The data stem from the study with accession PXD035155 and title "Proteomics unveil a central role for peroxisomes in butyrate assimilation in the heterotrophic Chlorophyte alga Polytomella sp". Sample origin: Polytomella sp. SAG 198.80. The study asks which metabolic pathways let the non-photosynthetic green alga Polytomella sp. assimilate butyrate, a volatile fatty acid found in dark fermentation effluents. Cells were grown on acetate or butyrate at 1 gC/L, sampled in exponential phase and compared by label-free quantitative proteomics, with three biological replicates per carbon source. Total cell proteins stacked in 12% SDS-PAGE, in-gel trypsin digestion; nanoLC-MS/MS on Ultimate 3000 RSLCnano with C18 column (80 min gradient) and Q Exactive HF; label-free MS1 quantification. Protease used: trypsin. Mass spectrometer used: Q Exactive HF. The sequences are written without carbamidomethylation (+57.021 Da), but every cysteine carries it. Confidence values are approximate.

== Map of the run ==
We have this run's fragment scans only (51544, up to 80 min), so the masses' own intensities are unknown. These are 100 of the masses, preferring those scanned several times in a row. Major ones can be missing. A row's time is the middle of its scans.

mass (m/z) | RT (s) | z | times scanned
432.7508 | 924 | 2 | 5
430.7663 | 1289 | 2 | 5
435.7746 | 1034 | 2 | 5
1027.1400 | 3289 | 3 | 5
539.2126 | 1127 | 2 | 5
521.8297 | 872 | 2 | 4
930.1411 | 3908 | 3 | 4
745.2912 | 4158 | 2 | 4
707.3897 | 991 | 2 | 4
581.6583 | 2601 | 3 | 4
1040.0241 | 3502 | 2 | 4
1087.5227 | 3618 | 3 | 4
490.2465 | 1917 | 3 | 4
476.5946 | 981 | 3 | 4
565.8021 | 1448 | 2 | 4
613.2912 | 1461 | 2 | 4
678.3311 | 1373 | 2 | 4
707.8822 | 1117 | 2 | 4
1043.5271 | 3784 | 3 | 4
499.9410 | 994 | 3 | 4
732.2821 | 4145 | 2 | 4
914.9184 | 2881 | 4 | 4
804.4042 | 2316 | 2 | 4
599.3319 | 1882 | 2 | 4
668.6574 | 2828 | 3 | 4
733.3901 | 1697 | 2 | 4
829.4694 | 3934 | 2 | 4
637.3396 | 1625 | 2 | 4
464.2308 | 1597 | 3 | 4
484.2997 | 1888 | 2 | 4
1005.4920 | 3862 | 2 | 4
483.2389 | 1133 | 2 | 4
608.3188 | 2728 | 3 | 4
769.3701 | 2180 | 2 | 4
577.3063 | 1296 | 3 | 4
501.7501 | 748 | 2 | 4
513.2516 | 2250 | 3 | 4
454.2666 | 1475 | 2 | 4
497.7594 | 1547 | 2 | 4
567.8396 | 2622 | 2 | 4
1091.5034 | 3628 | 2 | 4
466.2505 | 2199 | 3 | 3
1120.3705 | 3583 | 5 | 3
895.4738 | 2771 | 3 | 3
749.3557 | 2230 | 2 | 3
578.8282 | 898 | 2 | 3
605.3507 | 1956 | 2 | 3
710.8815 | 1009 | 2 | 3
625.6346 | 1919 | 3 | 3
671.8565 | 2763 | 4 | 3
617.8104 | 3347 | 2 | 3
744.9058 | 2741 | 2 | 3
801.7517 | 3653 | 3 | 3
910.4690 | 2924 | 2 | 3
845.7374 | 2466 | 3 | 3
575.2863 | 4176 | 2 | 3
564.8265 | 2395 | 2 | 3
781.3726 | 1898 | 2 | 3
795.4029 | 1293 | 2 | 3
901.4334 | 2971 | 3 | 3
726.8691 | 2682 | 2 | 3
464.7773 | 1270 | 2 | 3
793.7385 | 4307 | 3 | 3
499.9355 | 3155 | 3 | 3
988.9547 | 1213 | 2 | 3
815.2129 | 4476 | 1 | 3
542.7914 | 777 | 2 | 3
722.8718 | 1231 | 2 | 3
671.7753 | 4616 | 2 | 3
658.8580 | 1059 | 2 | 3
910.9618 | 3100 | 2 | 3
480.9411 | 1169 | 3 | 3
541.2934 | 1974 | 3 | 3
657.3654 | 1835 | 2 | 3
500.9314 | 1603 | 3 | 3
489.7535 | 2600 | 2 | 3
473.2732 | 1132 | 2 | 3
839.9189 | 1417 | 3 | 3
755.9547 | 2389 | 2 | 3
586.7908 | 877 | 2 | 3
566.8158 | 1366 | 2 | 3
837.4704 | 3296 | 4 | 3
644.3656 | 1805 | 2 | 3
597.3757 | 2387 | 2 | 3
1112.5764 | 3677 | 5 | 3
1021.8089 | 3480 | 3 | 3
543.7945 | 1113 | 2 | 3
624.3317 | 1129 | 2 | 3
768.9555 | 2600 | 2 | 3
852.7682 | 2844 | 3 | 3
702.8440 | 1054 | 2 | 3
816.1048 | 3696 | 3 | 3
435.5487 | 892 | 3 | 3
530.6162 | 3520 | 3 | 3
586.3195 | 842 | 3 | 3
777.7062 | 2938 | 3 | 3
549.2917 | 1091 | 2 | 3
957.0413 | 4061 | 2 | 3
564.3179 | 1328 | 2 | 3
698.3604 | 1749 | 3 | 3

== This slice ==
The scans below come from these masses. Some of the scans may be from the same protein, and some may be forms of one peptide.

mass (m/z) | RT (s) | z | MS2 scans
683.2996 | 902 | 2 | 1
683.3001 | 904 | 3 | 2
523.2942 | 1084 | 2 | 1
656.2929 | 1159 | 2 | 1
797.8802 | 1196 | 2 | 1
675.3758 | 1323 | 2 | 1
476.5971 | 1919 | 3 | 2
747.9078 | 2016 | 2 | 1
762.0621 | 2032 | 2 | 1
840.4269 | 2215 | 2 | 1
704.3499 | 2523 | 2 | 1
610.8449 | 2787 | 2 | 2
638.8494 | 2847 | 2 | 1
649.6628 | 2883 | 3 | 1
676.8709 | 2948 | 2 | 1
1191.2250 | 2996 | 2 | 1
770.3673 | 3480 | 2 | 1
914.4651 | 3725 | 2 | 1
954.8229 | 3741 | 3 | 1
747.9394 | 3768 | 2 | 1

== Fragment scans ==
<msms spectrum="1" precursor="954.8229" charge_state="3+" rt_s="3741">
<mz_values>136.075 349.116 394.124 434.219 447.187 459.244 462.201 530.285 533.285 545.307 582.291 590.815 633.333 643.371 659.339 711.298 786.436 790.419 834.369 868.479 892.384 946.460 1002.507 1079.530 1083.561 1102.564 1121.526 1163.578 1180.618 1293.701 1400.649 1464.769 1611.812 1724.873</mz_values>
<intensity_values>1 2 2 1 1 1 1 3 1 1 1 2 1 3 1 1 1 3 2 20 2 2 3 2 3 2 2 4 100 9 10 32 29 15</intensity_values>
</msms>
Suggested sequence: SNM[Oxidation]LETAYLVLFGNLPSQPQLAHFR
Confidence: fairly high, 90%
Alternative assignments: none found
Source protein: Citrate synthase (PPAR00522_LOCUS16963, A0A7S0VEM7, Polytomella parva)
Fragment assignments: 136.075 -> immonium Y | 349.116 -> b3 | 459.244 -> y3 | 462.201 -> b4 | 530.285 -> y4 | 533.285 -> y9-H2O++ | 582.291 -> y10-NH3++ | 590.815 -> y10++ | 643.371 -> y5 | 868.479 -> y7 | 1083.561 -> y9 | 1121.526 -> b10-NH3 | 1163.578 -> y10-NH3 | 1180.618 -> y10 | 1293.701 -> y11 | 1464.769 -> y13 | 1611.812 -> y14

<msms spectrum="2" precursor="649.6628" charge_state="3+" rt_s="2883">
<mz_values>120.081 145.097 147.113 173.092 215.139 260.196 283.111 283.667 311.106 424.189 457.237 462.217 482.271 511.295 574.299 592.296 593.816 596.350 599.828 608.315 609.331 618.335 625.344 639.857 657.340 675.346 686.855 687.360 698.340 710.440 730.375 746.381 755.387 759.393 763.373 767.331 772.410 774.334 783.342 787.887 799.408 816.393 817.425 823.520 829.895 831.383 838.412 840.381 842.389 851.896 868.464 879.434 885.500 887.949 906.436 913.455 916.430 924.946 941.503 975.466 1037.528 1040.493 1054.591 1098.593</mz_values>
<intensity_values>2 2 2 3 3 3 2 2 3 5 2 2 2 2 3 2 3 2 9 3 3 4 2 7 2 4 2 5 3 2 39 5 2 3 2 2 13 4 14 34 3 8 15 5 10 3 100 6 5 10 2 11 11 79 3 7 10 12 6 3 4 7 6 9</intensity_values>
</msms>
Suggested sequence: TAVTDSFSHLWEELRR
Confidence: fairly high, 90%
Alternative assignments: none found
Source protein: DUF1664 domain-containing protein (PPAR00522_LOCUS17073, A0A7S0YRK8, Polytomella parva)
Fragment assignments: 120.081 -> immonium F | 145.097 -> a2 | 173.092 -> b2 | 592.296 -> y14+++ | 686.855 -> y10++ | 730.375 -> y11++ | 787.887 -> y12++ | 829.895 -> y13-NH3++ | 838.412 -> y13++ | 879.434 -> y14-NH3++ | 887.949 -> y14++

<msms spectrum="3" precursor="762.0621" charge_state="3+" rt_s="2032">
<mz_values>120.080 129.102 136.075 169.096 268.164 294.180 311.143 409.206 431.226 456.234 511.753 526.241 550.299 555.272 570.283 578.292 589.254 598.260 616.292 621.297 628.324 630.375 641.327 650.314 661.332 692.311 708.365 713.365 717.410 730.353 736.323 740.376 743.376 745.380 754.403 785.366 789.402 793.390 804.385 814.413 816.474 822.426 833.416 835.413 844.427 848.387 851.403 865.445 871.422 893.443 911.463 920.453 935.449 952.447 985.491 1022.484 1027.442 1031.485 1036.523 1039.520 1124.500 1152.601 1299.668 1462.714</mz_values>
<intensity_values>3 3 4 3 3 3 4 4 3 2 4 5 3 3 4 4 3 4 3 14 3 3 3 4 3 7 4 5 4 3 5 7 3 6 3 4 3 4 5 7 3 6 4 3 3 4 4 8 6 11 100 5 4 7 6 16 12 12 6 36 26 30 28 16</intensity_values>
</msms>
Suggested sequence: EPLSQPAVYFIQPTSHSINR
Confidence: fairly high, 90%
Alternative assignments: none found
Source protein: Uncharacterized protein (PPAR00522_LOCUS1545, A0A7S0UQ57, Polytomella parva)
Fragment assignments: 120.080 -> immonium F | 136.075 -> immonium Y | 169.096 -> int. PA | 268.164 -> int. PAV | 409.206 -> b4-H2O | 431.226 -> int. PAVY | 456.234 -> y8++ | 511.753 -> y9-NH3++ | 555.272 -> b5 | 578.292 -> int. PAVYF | 641.327 -> y11-H2O++ | 713.365 -> y6 | 814.413 -> y7 | 822.426 -> b8 | 865.445 -> y15++ | 893.443 -> y8-H2O | 911.463 -> y8 | 985.491 -> b9 | 1022.484 -> y9-NH3 | 1039.520 -> y9 | 1152.601 -> y10 | 1299.668 -> y11

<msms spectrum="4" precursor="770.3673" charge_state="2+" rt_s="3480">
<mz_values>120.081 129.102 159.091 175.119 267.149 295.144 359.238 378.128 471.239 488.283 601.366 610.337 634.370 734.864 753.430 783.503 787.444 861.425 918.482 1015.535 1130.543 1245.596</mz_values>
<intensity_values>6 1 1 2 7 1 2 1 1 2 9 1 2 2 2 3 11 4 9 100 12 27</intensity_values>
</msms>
Suggested sequence: FFDDPMWLELAR
Confidence: high, 99%
Alternative assignments: none found
Source protein: SNU114 homolog (PPAR00522_LOCUS5421, A0A7S0YGH6, Polytomella parva)
Fragment assignments: 120.081 -> immonium F | 159.091 -> immonium W | 175.119 -> y1 | 267.149 -> a2 | 295.144 -> b2 | 359.238 -> y3 | 378.128 -> int. FDD | 488.283 -> y4 | 601.366 -> y5 | 787.444 -> y6 | 918.482 -> y7 | 1015.535 -> y8 | 1245.596 -> y10

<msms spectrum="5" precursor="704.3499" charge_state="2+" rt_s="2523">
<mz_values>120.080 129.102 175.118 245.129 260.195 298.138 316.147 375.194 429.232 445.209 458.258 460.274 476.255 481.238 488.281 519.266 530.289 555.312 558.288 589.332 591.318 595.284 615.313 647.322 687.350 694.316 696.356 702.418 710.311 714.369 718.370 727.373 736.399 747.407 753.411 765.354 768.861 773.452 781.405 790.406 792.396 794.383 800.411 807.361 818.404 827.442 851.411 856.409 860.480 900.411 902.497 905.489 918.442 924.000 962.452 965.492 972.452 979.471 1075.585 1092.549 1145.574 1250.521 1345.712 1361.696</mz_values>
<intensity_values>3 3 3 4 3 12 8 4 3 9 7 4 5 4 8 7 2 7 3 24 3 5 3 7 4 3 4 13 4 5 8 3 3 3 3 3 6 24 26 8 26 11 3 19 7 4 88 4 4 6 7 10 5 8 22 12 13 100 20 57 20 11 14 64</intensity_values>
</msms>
Suggested sequence: DSIIQGFQWGTR
Confidence: high, 99%
Alternative assignments: none found
Source protein: SNU114 homolog (PPAR00522_LOCUS5421, A0A7S0YGH6, Polytomella parva)
Fragment assignments: 120.080 -> immonium F | 175.118 -> y1 | 298.138 -> b3-H2O | 316.147 -> b3 | 429.232 -> b4 | 481.238 -> y8-H2O++ | 519.266 -> y4 | 647.322 -> y5 | 794.383 -> y6 | 851.411 -> y7 | 962.452 -> y8-NH3 | 979.471 -> y8 | 1092.549 -> y9

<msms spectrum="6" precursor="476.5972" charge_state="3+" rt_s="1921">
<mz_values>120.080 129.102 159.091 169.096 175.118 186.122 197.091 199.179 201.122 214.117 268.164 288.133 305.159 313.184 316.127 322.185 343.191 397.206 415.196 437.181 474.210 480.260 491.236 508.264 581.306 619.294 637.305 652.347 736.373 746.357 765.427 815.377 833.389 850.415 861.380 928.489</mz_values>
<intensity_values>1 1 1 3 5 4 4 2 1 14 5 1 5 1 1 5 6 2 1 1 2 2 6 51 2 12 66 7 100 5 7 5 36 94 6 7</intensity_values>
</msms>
Suggested sequence: LLLCYLATHPAR
Confidence: fairly high, 90%
Alternative assignments: none found
Source protein: Uncharacterized protein (PPAR00522_LOCUS1545, A0A7S0UQ57, Polytomella parva)
Fragment assignments: 175.118 -> y1 | 199.179 -> a2 | 480.260 -> y4 | 581.306 -> y5 | 652.347 -> y6 | 765.427 -> y7 | 928.489 -> y8

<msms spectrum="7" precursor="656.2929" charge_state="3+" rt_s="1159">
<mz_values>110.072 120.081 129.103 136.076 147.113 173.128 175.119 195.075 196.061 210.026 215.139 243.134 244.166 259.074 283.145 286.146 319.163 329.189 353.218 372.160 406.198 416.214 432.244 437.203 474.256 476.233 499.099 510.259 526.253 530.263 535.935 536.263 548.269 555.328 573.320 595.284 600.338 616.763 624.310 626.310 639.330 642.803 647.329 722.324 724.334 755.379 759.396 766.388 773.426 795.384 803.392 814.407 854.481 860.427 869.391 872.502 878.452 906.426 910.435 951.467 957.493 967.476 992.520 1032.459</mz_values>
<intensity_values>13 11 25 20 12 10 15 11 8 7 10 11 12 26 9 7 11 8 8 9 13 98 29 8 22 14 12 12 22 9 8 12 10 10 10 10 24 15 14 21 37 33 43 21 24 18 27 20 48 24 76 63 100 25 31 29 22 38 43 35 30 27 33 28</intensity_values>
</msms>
Suggested sequence: EM[Oxidation]LEYFADHGNVQPGDK as its M+1 isotope
Confidence: fairly high, 90%
Alternative assignments: none found
Source protein: Uncharacterized protein (PPAR00522_LOCUS1545, A0A7S0UQ57, Polytomella parva)
Fragment assignments: 110.072 -> immonium H | 120.081 -> immonium F | 129.103 -> y1-H2O | 136.076 -> immonium Y | 147.113 -> y1 | 259.074 -> b2-H2O | 319.163 -> y3 | 372.160 -> b3-H2O | 406.198 -> int. LEY | 416.214 -> y4 | 476.233 -> y9++ | 626.310 -> y6-NH3 | 642.803 -> y12++ | 724.334 -> y13++ | 814.407 -> y8 | 951.467 -> y9

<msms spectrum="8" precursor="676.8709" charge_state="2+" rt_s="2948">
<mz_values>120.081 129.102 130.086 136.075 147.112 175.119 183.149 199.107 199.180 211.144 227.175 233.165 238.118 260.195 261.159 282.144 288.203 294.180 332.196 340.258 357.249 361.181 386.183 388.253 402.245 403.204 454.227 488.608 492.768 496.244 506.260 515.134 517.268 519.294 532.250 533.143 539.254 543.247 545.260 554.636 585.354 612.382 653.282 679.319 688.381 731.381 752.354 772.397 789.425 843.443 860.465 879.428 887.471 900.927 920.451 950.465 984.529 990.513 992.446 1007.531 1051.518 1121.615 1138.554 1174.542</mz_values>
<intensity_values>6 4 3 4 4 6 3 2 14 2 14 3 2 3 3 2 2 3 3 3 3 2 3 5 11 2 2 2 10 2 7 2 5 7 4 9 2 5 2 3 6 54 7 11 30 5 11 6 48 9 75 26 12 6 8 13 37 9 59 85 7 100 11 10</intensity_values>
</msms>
Suggested sequence: no peptide assigned

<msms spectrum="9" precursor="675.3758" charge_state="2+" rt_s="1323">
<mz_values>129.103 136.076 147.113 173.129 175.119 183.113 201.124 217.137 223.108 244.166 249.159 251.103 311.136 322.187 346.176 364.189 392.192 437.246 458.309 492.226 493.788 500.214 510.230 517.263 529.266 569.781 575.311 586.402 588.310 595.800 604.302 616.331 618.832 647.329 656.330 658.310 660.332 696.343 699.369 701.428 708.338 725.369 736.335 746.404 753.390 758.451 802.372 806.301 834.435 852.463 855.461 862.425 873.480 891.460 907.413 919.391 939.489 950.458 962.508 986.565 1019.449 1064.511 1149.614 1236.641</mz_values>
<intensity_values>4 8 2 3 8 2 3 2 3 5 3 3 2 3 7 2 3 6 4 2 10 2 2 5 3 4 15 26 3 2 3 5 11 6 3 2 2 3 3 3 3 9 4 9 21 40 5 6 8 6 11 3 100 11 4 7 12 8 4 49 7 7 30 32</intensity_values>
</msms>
Suggested sequence: ISYIDGDKGILR
Confidence: high, 99%
Alternative assignments: none found
Source protein: Citrate synthase (PPAR00522_LOCUS16963, A0A7S0VEM7, Polytomella parva)
Fragment assignments: 136.076 -> immonium Y | 173.129 -> a2 | 175.119 -> y1 | 183.113 -> b2-H2O | 201.124 -> b2 | 223.108 -> int. SY-CO | 251.103 -> int. SY | 346.176 -> b3-H2O | 364.189 -> b3 | 437.246 -> y8++ | 458.309 -> y4 | 493.788 -> y9++ | 575.311 -> y10++ | 586.402 -> y5 | 588.310 -> b11++ | 618.832 -> y11++ | 701.428 -> y6 | 758.451 -> y7 | 855.461 -> y8-H2O | 873.480 -> y8 | 986.565 -> y9 | 1149.614 -> y10 | 1236.641 -> y11

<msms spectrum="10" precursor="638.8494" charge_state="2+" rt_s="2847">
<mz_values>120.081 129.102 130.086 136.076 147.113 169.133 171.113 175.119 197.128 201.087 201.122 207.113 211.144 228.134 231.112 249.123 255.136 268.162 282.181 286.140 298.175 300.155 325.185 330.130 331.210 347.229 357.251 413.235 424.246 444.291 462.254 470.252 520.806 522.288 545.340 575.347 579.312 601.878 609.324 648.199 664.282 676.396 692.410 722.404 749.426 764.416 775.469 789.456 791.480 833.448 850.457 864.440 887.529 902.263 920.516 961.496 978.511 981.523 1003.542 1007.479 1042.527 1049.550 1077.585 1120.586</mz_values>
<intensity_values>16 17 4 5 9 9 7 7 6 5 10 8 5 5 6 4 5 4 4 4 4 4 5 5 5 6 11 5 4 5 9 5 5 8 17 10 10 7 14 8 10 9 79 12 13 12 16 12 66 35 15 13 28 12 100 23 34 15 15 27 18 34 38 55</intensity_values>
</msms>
Suggested sequence: GVAEEVFTLVGR
Confidence: high, 99%
Alternative assignments: none found
Source protein: Citrate synthase (PPAR00522_LOCUS16963, A0A7S0VEM7, Polytomella parva)
Fragment assignments: 120.081 -> immonium F | 129.102 -> a2 | 171.113 -> int. VA | 175.119 -> y1 | 201.087 -> int. AE | 228.134 -> b3 | 231.112 -> int. FT-H2O | 249.123 -> int. FT | 300.155 -> int. VAE | 330.130 -> int. AEE | 331.210 -> y3 | 444.291 -> y4 | 545.340 -> y5 | 692.410 -> y6 | 791.480 -> y7 | 920.516 -> y8 | 1049.550 -> y9 | 1120.586 -> y10

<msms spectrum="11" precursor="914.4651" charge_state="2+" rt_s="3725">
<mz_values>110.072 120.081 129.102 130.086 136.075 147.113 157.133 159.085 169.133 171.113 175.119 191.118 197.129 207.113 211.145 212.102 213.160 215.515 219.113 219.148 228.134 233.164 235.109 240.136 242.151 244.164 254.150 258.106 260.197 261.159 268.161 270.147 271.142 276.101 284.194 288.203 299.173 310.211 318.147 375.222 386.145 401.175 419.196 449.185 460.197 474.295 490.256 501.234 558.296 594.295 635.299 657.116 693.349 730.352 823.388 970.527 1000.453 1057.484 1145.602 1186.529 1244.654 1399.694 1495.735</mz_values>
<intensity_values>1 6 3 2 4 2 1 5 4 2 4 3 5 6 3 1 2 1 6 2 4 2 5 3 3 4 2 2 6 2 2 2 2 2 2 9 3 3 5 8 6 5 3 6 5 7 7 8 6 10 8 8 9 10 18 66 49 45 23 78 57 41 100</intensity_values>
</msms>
Suggested sequence: AFLPVIESFGFESDLR as its M+1 isotope
Confidence: high, 99%
Alternative assignments: none found
Source protein: SNU114 homolog (PPAR00522_LOCUS5421, A0A7S0YGH6, Polytomella parva)
Fragment assignments: 120.081 -> immonium F | 175.119 -> y1 | 191.118 -> a2 | 219.113 -> b2 | 288.203 -> y2 | 310.211 -> int. LPV | 490.256 -> y4 | 823.388 -> y7 | 1057.484 -> y9 | 1186.529 -> y10 | 1495.735 -> y13

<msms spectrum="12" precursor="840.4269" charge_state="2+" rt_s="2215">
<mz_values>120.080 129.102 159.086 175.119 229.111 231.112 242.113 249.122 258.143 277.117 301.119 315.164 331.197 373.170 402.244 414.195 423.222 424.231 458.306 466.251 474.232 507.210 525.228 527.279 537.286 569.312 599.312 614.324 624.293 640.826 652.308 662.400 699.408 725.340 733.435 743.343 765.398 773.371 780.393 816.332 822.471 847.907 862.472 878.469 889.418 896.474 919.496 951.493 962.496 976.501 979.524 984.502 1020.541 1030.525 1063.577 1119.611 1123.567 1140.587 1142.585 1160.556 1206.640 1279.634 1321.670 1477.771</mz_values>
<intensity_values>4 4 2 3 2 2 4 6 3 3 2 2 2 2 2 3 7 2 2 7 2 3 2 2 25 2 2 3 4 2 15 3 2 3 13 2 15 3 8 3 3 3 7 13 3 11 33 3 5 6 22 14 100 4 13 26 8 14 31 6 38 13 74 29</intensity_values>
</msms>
Suggested sequence: TTGVDSVTGEAFINIR
Confidence: high, 99%
Alternative assignments: none found
Source protein: Activator of Hsp90 ATPase AHSA1-like N-terminal domain-containing protein (PPAR00522_LOCUS17314, A0A7S0YN41, Polytomella parva)
Fragment assignments: 120.080 -> immonium F | 175.119 -> y1 | 242.113 -> b3-H2O | 258.143 -> int. TGV | 373.170 -> int. TGVD | 402.244 -> y3 | 662.400 -> y5 | 733.435 -> y6 | 743.343 -> b8-H2O | 862.472 -> y7 | 919.496 -> y8 | 1020.541 -> y9 | 1119.611 -> y10 | 1206.640 -> y11 | 1321.670 -> y12 | 1477.771 -> y14

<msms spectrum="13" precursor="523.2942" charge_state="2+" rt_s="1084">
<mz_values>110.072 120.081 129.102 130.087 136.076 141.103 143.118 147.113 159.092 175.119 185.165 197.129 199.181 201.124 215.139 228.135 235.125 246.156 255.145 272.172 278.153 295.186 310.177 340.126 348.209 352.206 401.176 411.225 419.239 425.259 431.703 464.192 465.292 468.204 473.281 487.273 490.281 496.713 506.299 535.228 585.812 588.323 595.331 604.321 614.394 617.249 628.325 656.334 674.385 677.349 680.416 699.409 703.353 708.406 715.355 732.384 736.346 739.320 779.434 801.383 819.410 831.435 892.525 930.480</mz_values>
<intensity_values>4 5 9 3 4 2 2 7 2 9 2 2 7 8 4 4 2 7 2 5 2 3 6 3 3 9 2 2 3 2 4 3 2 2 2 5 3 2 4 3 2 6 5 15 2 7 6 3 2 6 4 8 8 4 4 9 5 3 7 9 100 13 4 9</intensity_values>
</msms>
Suggested sequence: LISQNAFPR
Confidence: high, 99%
Alternative assignments: none found
Source protein: Uncharacterized protein (PPAR00522_LOCUS5199, A0A7S0UTD7, Polytomella parva)
Fragment assignments: 120.081 -> immonium F | 175.119 -> y1 | 199.181 -> a2 | 201.124 -> int. IS | 255.145 -> y2-NH3 | 272.172 -> y2 | 401.176 -> int. SQNA | 419.239 -> y3 | 490.281 -> y4 | 604.321 -> y5 | 715.355 -> y6-NH3 | 732.384 -> y6 | 819.410 -> y7

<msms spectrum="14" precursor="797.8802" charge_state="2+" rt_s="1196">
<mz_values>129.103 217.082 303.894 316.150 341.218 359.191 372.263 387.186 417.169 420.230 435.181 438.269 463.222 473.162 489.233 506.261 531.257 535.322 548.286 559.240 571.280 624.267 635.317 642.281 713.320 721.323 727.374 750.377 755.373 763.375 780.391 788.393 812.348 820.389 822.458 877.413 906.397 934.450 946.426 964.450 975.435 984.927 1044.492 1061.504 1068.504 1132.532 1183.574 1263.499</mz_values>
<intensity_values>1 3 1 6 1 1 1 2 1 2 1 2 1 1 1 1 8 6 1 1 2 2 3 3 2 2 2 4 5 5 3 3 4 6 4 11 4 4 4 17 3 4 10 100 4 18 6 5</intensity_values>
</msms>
Suggested sequence: TDVFAPSGGGASQLCK
Confidence: high, 99%
Alternative assignments: none found
Source protein: Cytosolic Fe-S cluster assembly factor NBP35 (NBP35, A0A7S0VDQ3, Polytomella parva)
Fragment assignments: 129.103 -> y1-H2O | 217.082 -> b2 | 316.150 -> b3 | 420.230 -> y3 | 463.222 -> b4 | 531.257 -> y11++ | 548.286 -> y4 | 635.317 -> y5 | 763.375 -> y7 | 820.389 -> y8 | 877.413 -> y9 | 964.450 -> y10 | 1061.504 -> y11 | 1132.532 -> y12

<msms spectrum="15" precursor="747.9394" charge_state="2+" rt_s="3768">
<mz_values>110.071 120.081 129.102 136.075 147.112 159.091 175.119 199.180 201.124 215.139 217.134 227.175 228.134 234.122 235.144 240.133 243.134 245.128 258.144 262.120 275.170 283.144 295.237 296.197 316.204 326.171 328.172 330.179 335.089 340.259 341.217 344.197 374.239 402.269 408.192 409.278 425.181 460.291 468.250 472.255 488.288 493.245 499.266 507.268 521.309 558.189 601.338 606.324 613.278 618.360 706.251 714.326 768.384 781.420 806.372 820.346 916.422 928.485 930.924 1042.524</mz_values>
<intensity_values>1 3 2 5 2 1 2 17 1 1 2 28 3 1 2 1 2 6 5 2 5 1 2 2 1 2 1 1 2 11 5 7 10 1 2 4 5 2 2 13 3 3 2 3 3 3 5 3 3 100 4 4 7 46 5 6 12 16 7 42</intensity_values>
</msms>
Suggested sequence: LLLLNFYPFVQK
Confidence: high, 99%
Alternative assignments: none found
Source protein: Protein SDA1 (PPAR00522_LOCUS18754, A0A7S0VDK8, Polytomella parva)
Fragment assignments: 120.081 -> immonium F | 129.102 -> y1-H2O | 136.075 -> immonium Y | 147.112 -> y1 | 199.180 -> a2 | 217.134 -> int. PF-CO | 227.175 -> b2 | 228.134 -> int. LN | 234.122 -> int. NF-CO | 245.128 -> int. PF | 258.144 -> y2-NH3 | 262.120 -> int. NF | 275.170 -> y2 | 340.259 -> b3 | 341.217 -> int. LLN | 344.197 -> int. PFV | 374.239 -> y3 | 408.192 -> int. FYP | 425.181 -> int. NFY | 472.255 -> int. PFVQ | 488.288 -> int. LLNF | 521.309 -> y4 | 601.338 -> y5-NH3 | 618.360 -> y5 | 781.420 -> y6 | 928.485 -> y7 | 1042.524 -> y8

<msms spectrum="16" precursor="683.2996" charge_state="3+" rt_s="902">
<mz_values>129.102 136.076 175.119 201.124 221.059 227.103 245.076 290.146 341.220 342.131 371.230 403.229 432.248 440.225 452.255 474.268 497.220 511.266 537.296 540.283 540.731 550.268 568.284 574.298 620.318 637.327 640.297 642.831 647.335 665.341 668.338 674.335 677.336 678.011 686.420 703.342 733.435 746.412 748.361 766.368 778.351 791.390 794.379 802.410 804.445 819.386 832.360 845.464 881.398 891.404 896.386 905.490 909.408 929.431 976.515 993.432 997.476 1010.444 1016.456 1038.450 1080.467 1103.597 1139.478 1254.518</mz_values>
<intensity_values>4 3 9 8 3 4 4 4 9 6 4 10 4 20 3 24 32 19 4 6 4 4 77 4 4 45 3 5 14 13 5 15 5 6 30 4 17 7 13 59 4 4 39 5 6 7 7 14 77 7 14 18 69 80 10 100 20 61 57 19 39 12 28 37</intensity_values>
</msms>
Suggested sequence: RAPDAGPEDEEDEYALDR
Confidence: high, 99%
Alternative assignments: none found
Source protein: Uncharacterized protein (PPAR00522_LOCUS1545, A0A7S0UQ57, Polytomella parva)
Fragment assignments: 136.076 -> immonium Y | 175.119 -> y1 | 227.103 -> int. PE | 245.076 -> int. ED | 290.146 -> y2 | 342.131 -> int. PED | 403.229 -> y3 | 440.225 -> b4 | 474.268 -> y4 | 511.266 -> b5 | 550.268 -> b6-H2O | 568.284 -> b6 | 637.327 -> y5 | 647.335 -> b7-H2O | 665.341 -> b7 | 748.361 -> y6-H2O | 766.368 -> y6 | 794.379 -> b8 | 881.398 -> y7 | 891.404 -> b9-H2O | 909.408 -> b9 | 1010.444 -> y8 | 1038.450 -> b10 | 1139.478 -> y9 | 1254.518 -> y10

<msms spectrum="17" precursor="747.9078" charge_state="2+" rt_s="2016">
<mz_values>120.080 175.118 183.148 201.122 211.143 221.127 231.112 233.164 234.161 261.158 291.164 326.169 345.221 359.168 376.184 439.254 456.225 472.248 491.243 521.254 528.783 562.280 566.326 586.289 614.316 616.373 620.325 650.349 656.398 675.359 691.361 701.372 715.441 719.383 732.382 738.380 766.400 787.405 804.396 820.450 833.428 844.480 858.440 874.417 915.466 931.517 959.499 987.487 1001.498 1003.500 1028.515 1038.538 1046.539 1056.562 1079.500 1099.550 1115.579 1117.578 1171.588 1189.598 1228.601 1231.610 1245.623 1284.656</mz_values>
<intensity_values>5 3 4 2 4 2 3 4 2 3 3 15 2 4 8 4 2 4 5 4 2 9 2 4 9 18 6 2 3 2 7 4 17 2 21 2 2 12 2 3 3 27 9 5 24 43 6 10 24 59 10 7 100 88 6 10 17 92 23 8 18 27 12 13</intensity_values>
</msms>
Suggested sequence: IPLDPNLGLAAESGK
Confidence: high, 99%
Alternative assignments: none found
Source protein: Cytosolic Fe-S cluster assembly factor NBP35 (NBP35, A0A7S0VDQ3, Polytomella parva)
Fragment assignments: 183.148 -> a2 | 211.143 -> b2 | 291.164 -> y3 | 326.169 -> int. PLD | 439.254 -> b4 | 491.243 -> y5 | 528.783 -> y11++ | 562.280 -> y6 | 566.326 -> int. PNLGLA | 586.289 -> y12++ | 650.349 -> b6 | 675.359 -> y7 | 691.361 -> y14++ | 732.382 -> y8 | 820.450 -> b8 | 959.499 -> y10 | 1038.538 -> y11-H2O | 1056.562 -> y11 | 1171.588 -> y12 | 1284.656 -> y13

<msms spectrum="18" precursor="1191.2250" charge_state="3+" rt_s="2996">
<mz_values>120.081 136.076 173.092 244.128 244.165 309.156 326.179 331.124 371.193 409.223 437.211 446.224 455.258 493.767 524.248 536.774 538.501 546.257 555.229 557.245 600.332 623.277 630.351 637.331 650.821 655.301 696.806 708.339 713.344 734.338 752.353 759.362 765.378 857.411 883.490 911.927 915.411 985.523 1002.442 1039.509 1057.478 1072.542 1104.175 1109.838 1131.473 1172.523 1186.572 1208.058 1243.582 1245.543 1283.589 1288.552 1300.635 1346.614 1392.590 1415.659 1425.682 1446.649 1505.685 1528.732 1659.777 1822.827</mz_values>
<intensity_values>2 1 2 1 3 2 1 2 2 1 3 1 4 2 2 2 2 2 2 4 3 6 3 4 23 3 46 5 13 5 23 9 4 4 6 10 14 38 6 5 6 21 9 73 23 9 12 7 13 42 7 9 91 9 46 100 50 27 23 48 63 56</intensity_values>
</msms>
Suggested sequence: TAAPPNQSLDYSEN[Deamidated]FLYMLDGGNSPNYRPNPK
Confidence: medium, 75%
Alternative assignments: TAAPPNQSLDYSENFLYMLDGGNSPNYRPNPK as its M+1 isotope [very low, 15%]
A deamidated peptide is hard to tell from a heavier isotope of the unmodified one.
Source protein: Citrate synthase (PPAR00522_LOCUS16963, A0A7S0VEM7, Polytomella parva)
Fragment assignments, assuming the first: 120.081 -> immonium F | 136.076 -> immonium Y | 173.092 -> b2 | 244.128 -> b3 | 244.165 -> y2 | 309.156 -> int. PPN | 437.211 -> int. PPNQ | 455.258 -> y4 | 524.248 -> int. PPNQS | 536.774 -> y9++ | 637.331 -> int. PPNQSL | 650.821 -> y12++ | 655.301 -> int. PNQSLD | 708.339 -> y13++ | 911.927 -> y16++ | 985.523 -> y8 | 1072.542 -> y9 | 1283.589 -> y12-NH3 | 1300.635 -> y12 | 1346.614 -> y23++ | 1415.659 -> y13 | 1446.649 -> y25++ | 1528.732 -> y14 | 1659.777 -> y15 | 1822.827 -> y16

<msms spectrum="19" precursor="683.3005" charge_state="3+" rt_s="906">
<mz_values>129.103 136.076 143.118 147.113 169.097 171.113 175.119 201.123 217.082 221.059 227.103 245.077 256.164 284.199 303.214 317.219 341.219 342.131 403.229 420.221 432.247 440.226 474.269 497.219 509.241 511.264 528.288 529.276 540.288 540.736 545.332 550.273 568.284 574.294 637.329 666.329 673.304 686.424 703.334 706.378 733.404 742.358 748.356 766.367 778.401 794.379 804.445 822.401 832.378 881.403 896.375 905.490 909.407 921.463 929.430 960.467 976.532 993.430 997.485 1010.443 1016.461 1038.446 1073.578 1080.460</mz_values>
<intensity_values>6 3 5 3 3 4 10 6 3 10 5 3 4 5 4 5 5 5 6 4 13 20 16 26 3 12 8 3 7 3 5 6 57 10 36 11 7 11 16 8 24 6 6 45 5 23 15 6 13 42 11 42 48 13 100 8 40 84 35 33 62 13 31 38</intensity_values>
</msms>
Same precursor as scan 16 and at about the same time. Shared peaks include that scan's b10, y1, y3, y4, y5, y6, y7 and y8.
Suggested sequence: RAPDAGPEDEEDEYALDR
Confidence: high, 99%
Alternative assignments: none found
Source protein: Uncharacterized protein (PPAR00522_LOCUS1545, A0A7S0UQ57, Polytomella parva)
Fragment assignments: 136.076 -> immonium Y | 169.097 -> int. AP | 175.119 -> y1 | 217.082 -> int. ED-CO | 227.103 -> int. PE | 245.077 -> int. ED | 342.131 -> int. PED | 403.229 -> y3 | 440.226 -> b4 | 474.269 -> y4 | 497.219 -> y8-NH3++ | 511.264 -> b5 | 540.288 -> a6 | 550.273 -> b6-H2O | 568.284 -> b6 | 637.329 -> y5 | 748.356 -> y6-H2O | 766.367 -> y6 | 794.379 -> b8 | 881.403 -> y7 | 909.407 -> b9 | 993.430 -> y8-NH3 | 1010.443 -> y8 | 1038.446 -> b10

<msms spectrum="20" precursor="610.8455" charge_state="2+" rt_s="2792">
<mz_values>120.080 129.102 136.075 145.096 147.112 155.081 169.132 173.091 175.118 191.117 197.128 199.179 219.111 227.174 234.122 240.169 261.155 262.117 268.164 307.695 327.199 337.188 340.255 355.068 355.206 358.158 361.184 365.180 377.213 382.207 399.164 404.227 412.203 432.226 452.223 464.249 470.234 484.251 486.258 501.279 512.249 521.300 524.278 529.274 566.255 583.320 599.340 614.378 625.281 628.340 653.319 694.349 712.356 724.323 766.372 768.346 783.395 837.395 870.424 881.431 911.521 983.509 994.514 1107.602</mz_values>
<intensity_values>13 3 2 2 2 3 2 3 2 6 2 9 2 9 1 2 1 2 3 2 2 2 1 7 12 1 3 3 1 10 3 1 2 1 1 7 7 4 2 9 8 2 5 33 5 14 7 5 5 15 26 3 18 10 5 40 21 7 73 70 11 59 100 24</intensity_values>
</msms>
Suggested sequence: ILILDEFTTR
Confidence: high, 99%
Alternative assignments: none found
Source protein: Uncharacterized protein (PPAR00522_LOCUS1545, A0A7S0UQ57, Polytomella parva)
Fragment assignments: 120.080 -> immonium F | 175.118 -> y1 | 199.179 -> a2 | 227.174 -> b2 | 340.255 -> b3 | 358.158 -> int. LDE | 377.213 -> y3 | 524.278 -> y4 | 653.319 -> y5 | 768.346 -> y6 | 881.431 -> y7 | 994.514 -> y8 | 1107.602 -> y9

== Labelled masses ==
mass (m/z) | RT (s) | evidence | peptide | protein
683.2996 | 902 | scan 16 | RAPDAGPEDEEDEYALDR | Uncharacterized protein (A0A7S0UQ57)
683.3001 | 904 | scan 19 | RAPDAGPEDEEDEYALDR | Uncharacterized protein (A0A7S0UQ57)
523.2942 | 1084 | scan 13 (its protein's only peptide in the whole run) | LISQNAFPR | Uncharacterized protein (A0A7S0UTD7) (rests on one peptide)
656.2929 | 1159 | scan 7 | EM[Oxidation]LEYFADHGNVQPGDK as its M+1 isotope | Uncharacterized protein (A0A7S0UQ57)
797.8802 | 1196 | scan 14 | TDVFAPSGGGASQLCK | NBP35
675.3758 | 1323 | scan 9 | ISYIDGDKGILR | Citrate synthase (A0A7S0VEM7)
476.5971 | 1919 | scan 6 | LLLCYLATHPAR | Uncharacterized protein (A0A7S0UQ57)
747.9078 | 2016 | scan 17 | IPLDPNLGLAAESGK | NBP35
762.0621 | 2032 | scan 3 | EPLSQPAVYFIQPTSHSINR | Uncharacterized protein (A0A7S0UQ57)
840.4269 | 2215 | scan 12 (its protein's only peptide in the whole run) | TTGVDSVTGEAFINIR | Activator of Hsp90 ATPase AHSA1-like N-terminal domain-containing protein (A0A7S0YN41) (rests on one peptide)
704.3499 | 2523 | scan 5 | DSIIQGFQWGTR | SNU114 homolog (A0A7S0YGH6)
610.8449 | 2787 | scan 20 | ILILDEFTTR | Uncharacterized protein (A0A7S0UQ57)
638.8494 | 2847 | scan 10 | GVAEEVFTLVGR | Citrate synthase (A0A7S0VEM7)
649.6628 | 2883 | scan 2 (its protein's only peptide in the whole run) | TAVTDSFSHLWEELRR | DUF1664 domain-containing protein (A0A7S0YRK8) (rests on one peptide)
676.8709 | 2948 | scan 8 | unlabelled | -
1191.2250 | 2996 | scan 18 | TAAPPNQSLDYSEN[Deamidated]FLYMLDGGNSPNYRPNPK (uncertain) | Citrate synthase (A0A7S0VEM7)
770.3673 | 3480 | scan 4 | FFDDPMWLELAR | SNU114 homolog (A0A7S0YGH6)
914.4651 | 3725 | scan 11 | AFLPVIESFGFESDLR as its M+1 isotope | SNU114 homolog (A0A7S0YGH6)
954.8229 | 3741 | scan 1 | SNM[Oxidation]LETAYLVLFGNLPSQPQLAHFR | Citrate synthase (A0A7S0VEM7)
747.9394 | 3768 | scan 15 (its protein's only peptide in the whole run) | LLLLNFYPFVQK | Protein SDA1 (A0A7S0VDK8) (rests on one peptide)

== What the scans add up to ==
- Scans 1, 9, 10 and 18: 4 peptides of Citrate synthase (PPAR00522_LOCUS16963, A0A7S0VEM7, Polytomella parva). These scans cover residues 88-99, 112-136, 222-253 and 357-368 of its 491 residues.
- Scans 3, 6, 7, 16, 19 and 20: 5 peptides of Uncharacterized protein (PPAR00522_LOCUS1545, A0A7S0UQ57, Polytomella parva). These scans cover residues 30-39, 66-85, 407-423, 426-437 and 509-526 of its 644 residues.
- Scans 4, 5 and 11: 3 peptides of SNU114 homolog (PPAR00522_LOCUS5421, A0A7S0YGH6, Polytomella parva). These scans cover residues 348-359, 457-472 and 536-547 of its 554 residues.
- Scans 14 and 17: 2 peptides of Cytosolic Fe-S cluster assembly factor NBP35 (NBP35, A0A7S0VDQ3, Polytomella parva). These scans cover residues 297-312 and 322-336 of its 385 residues.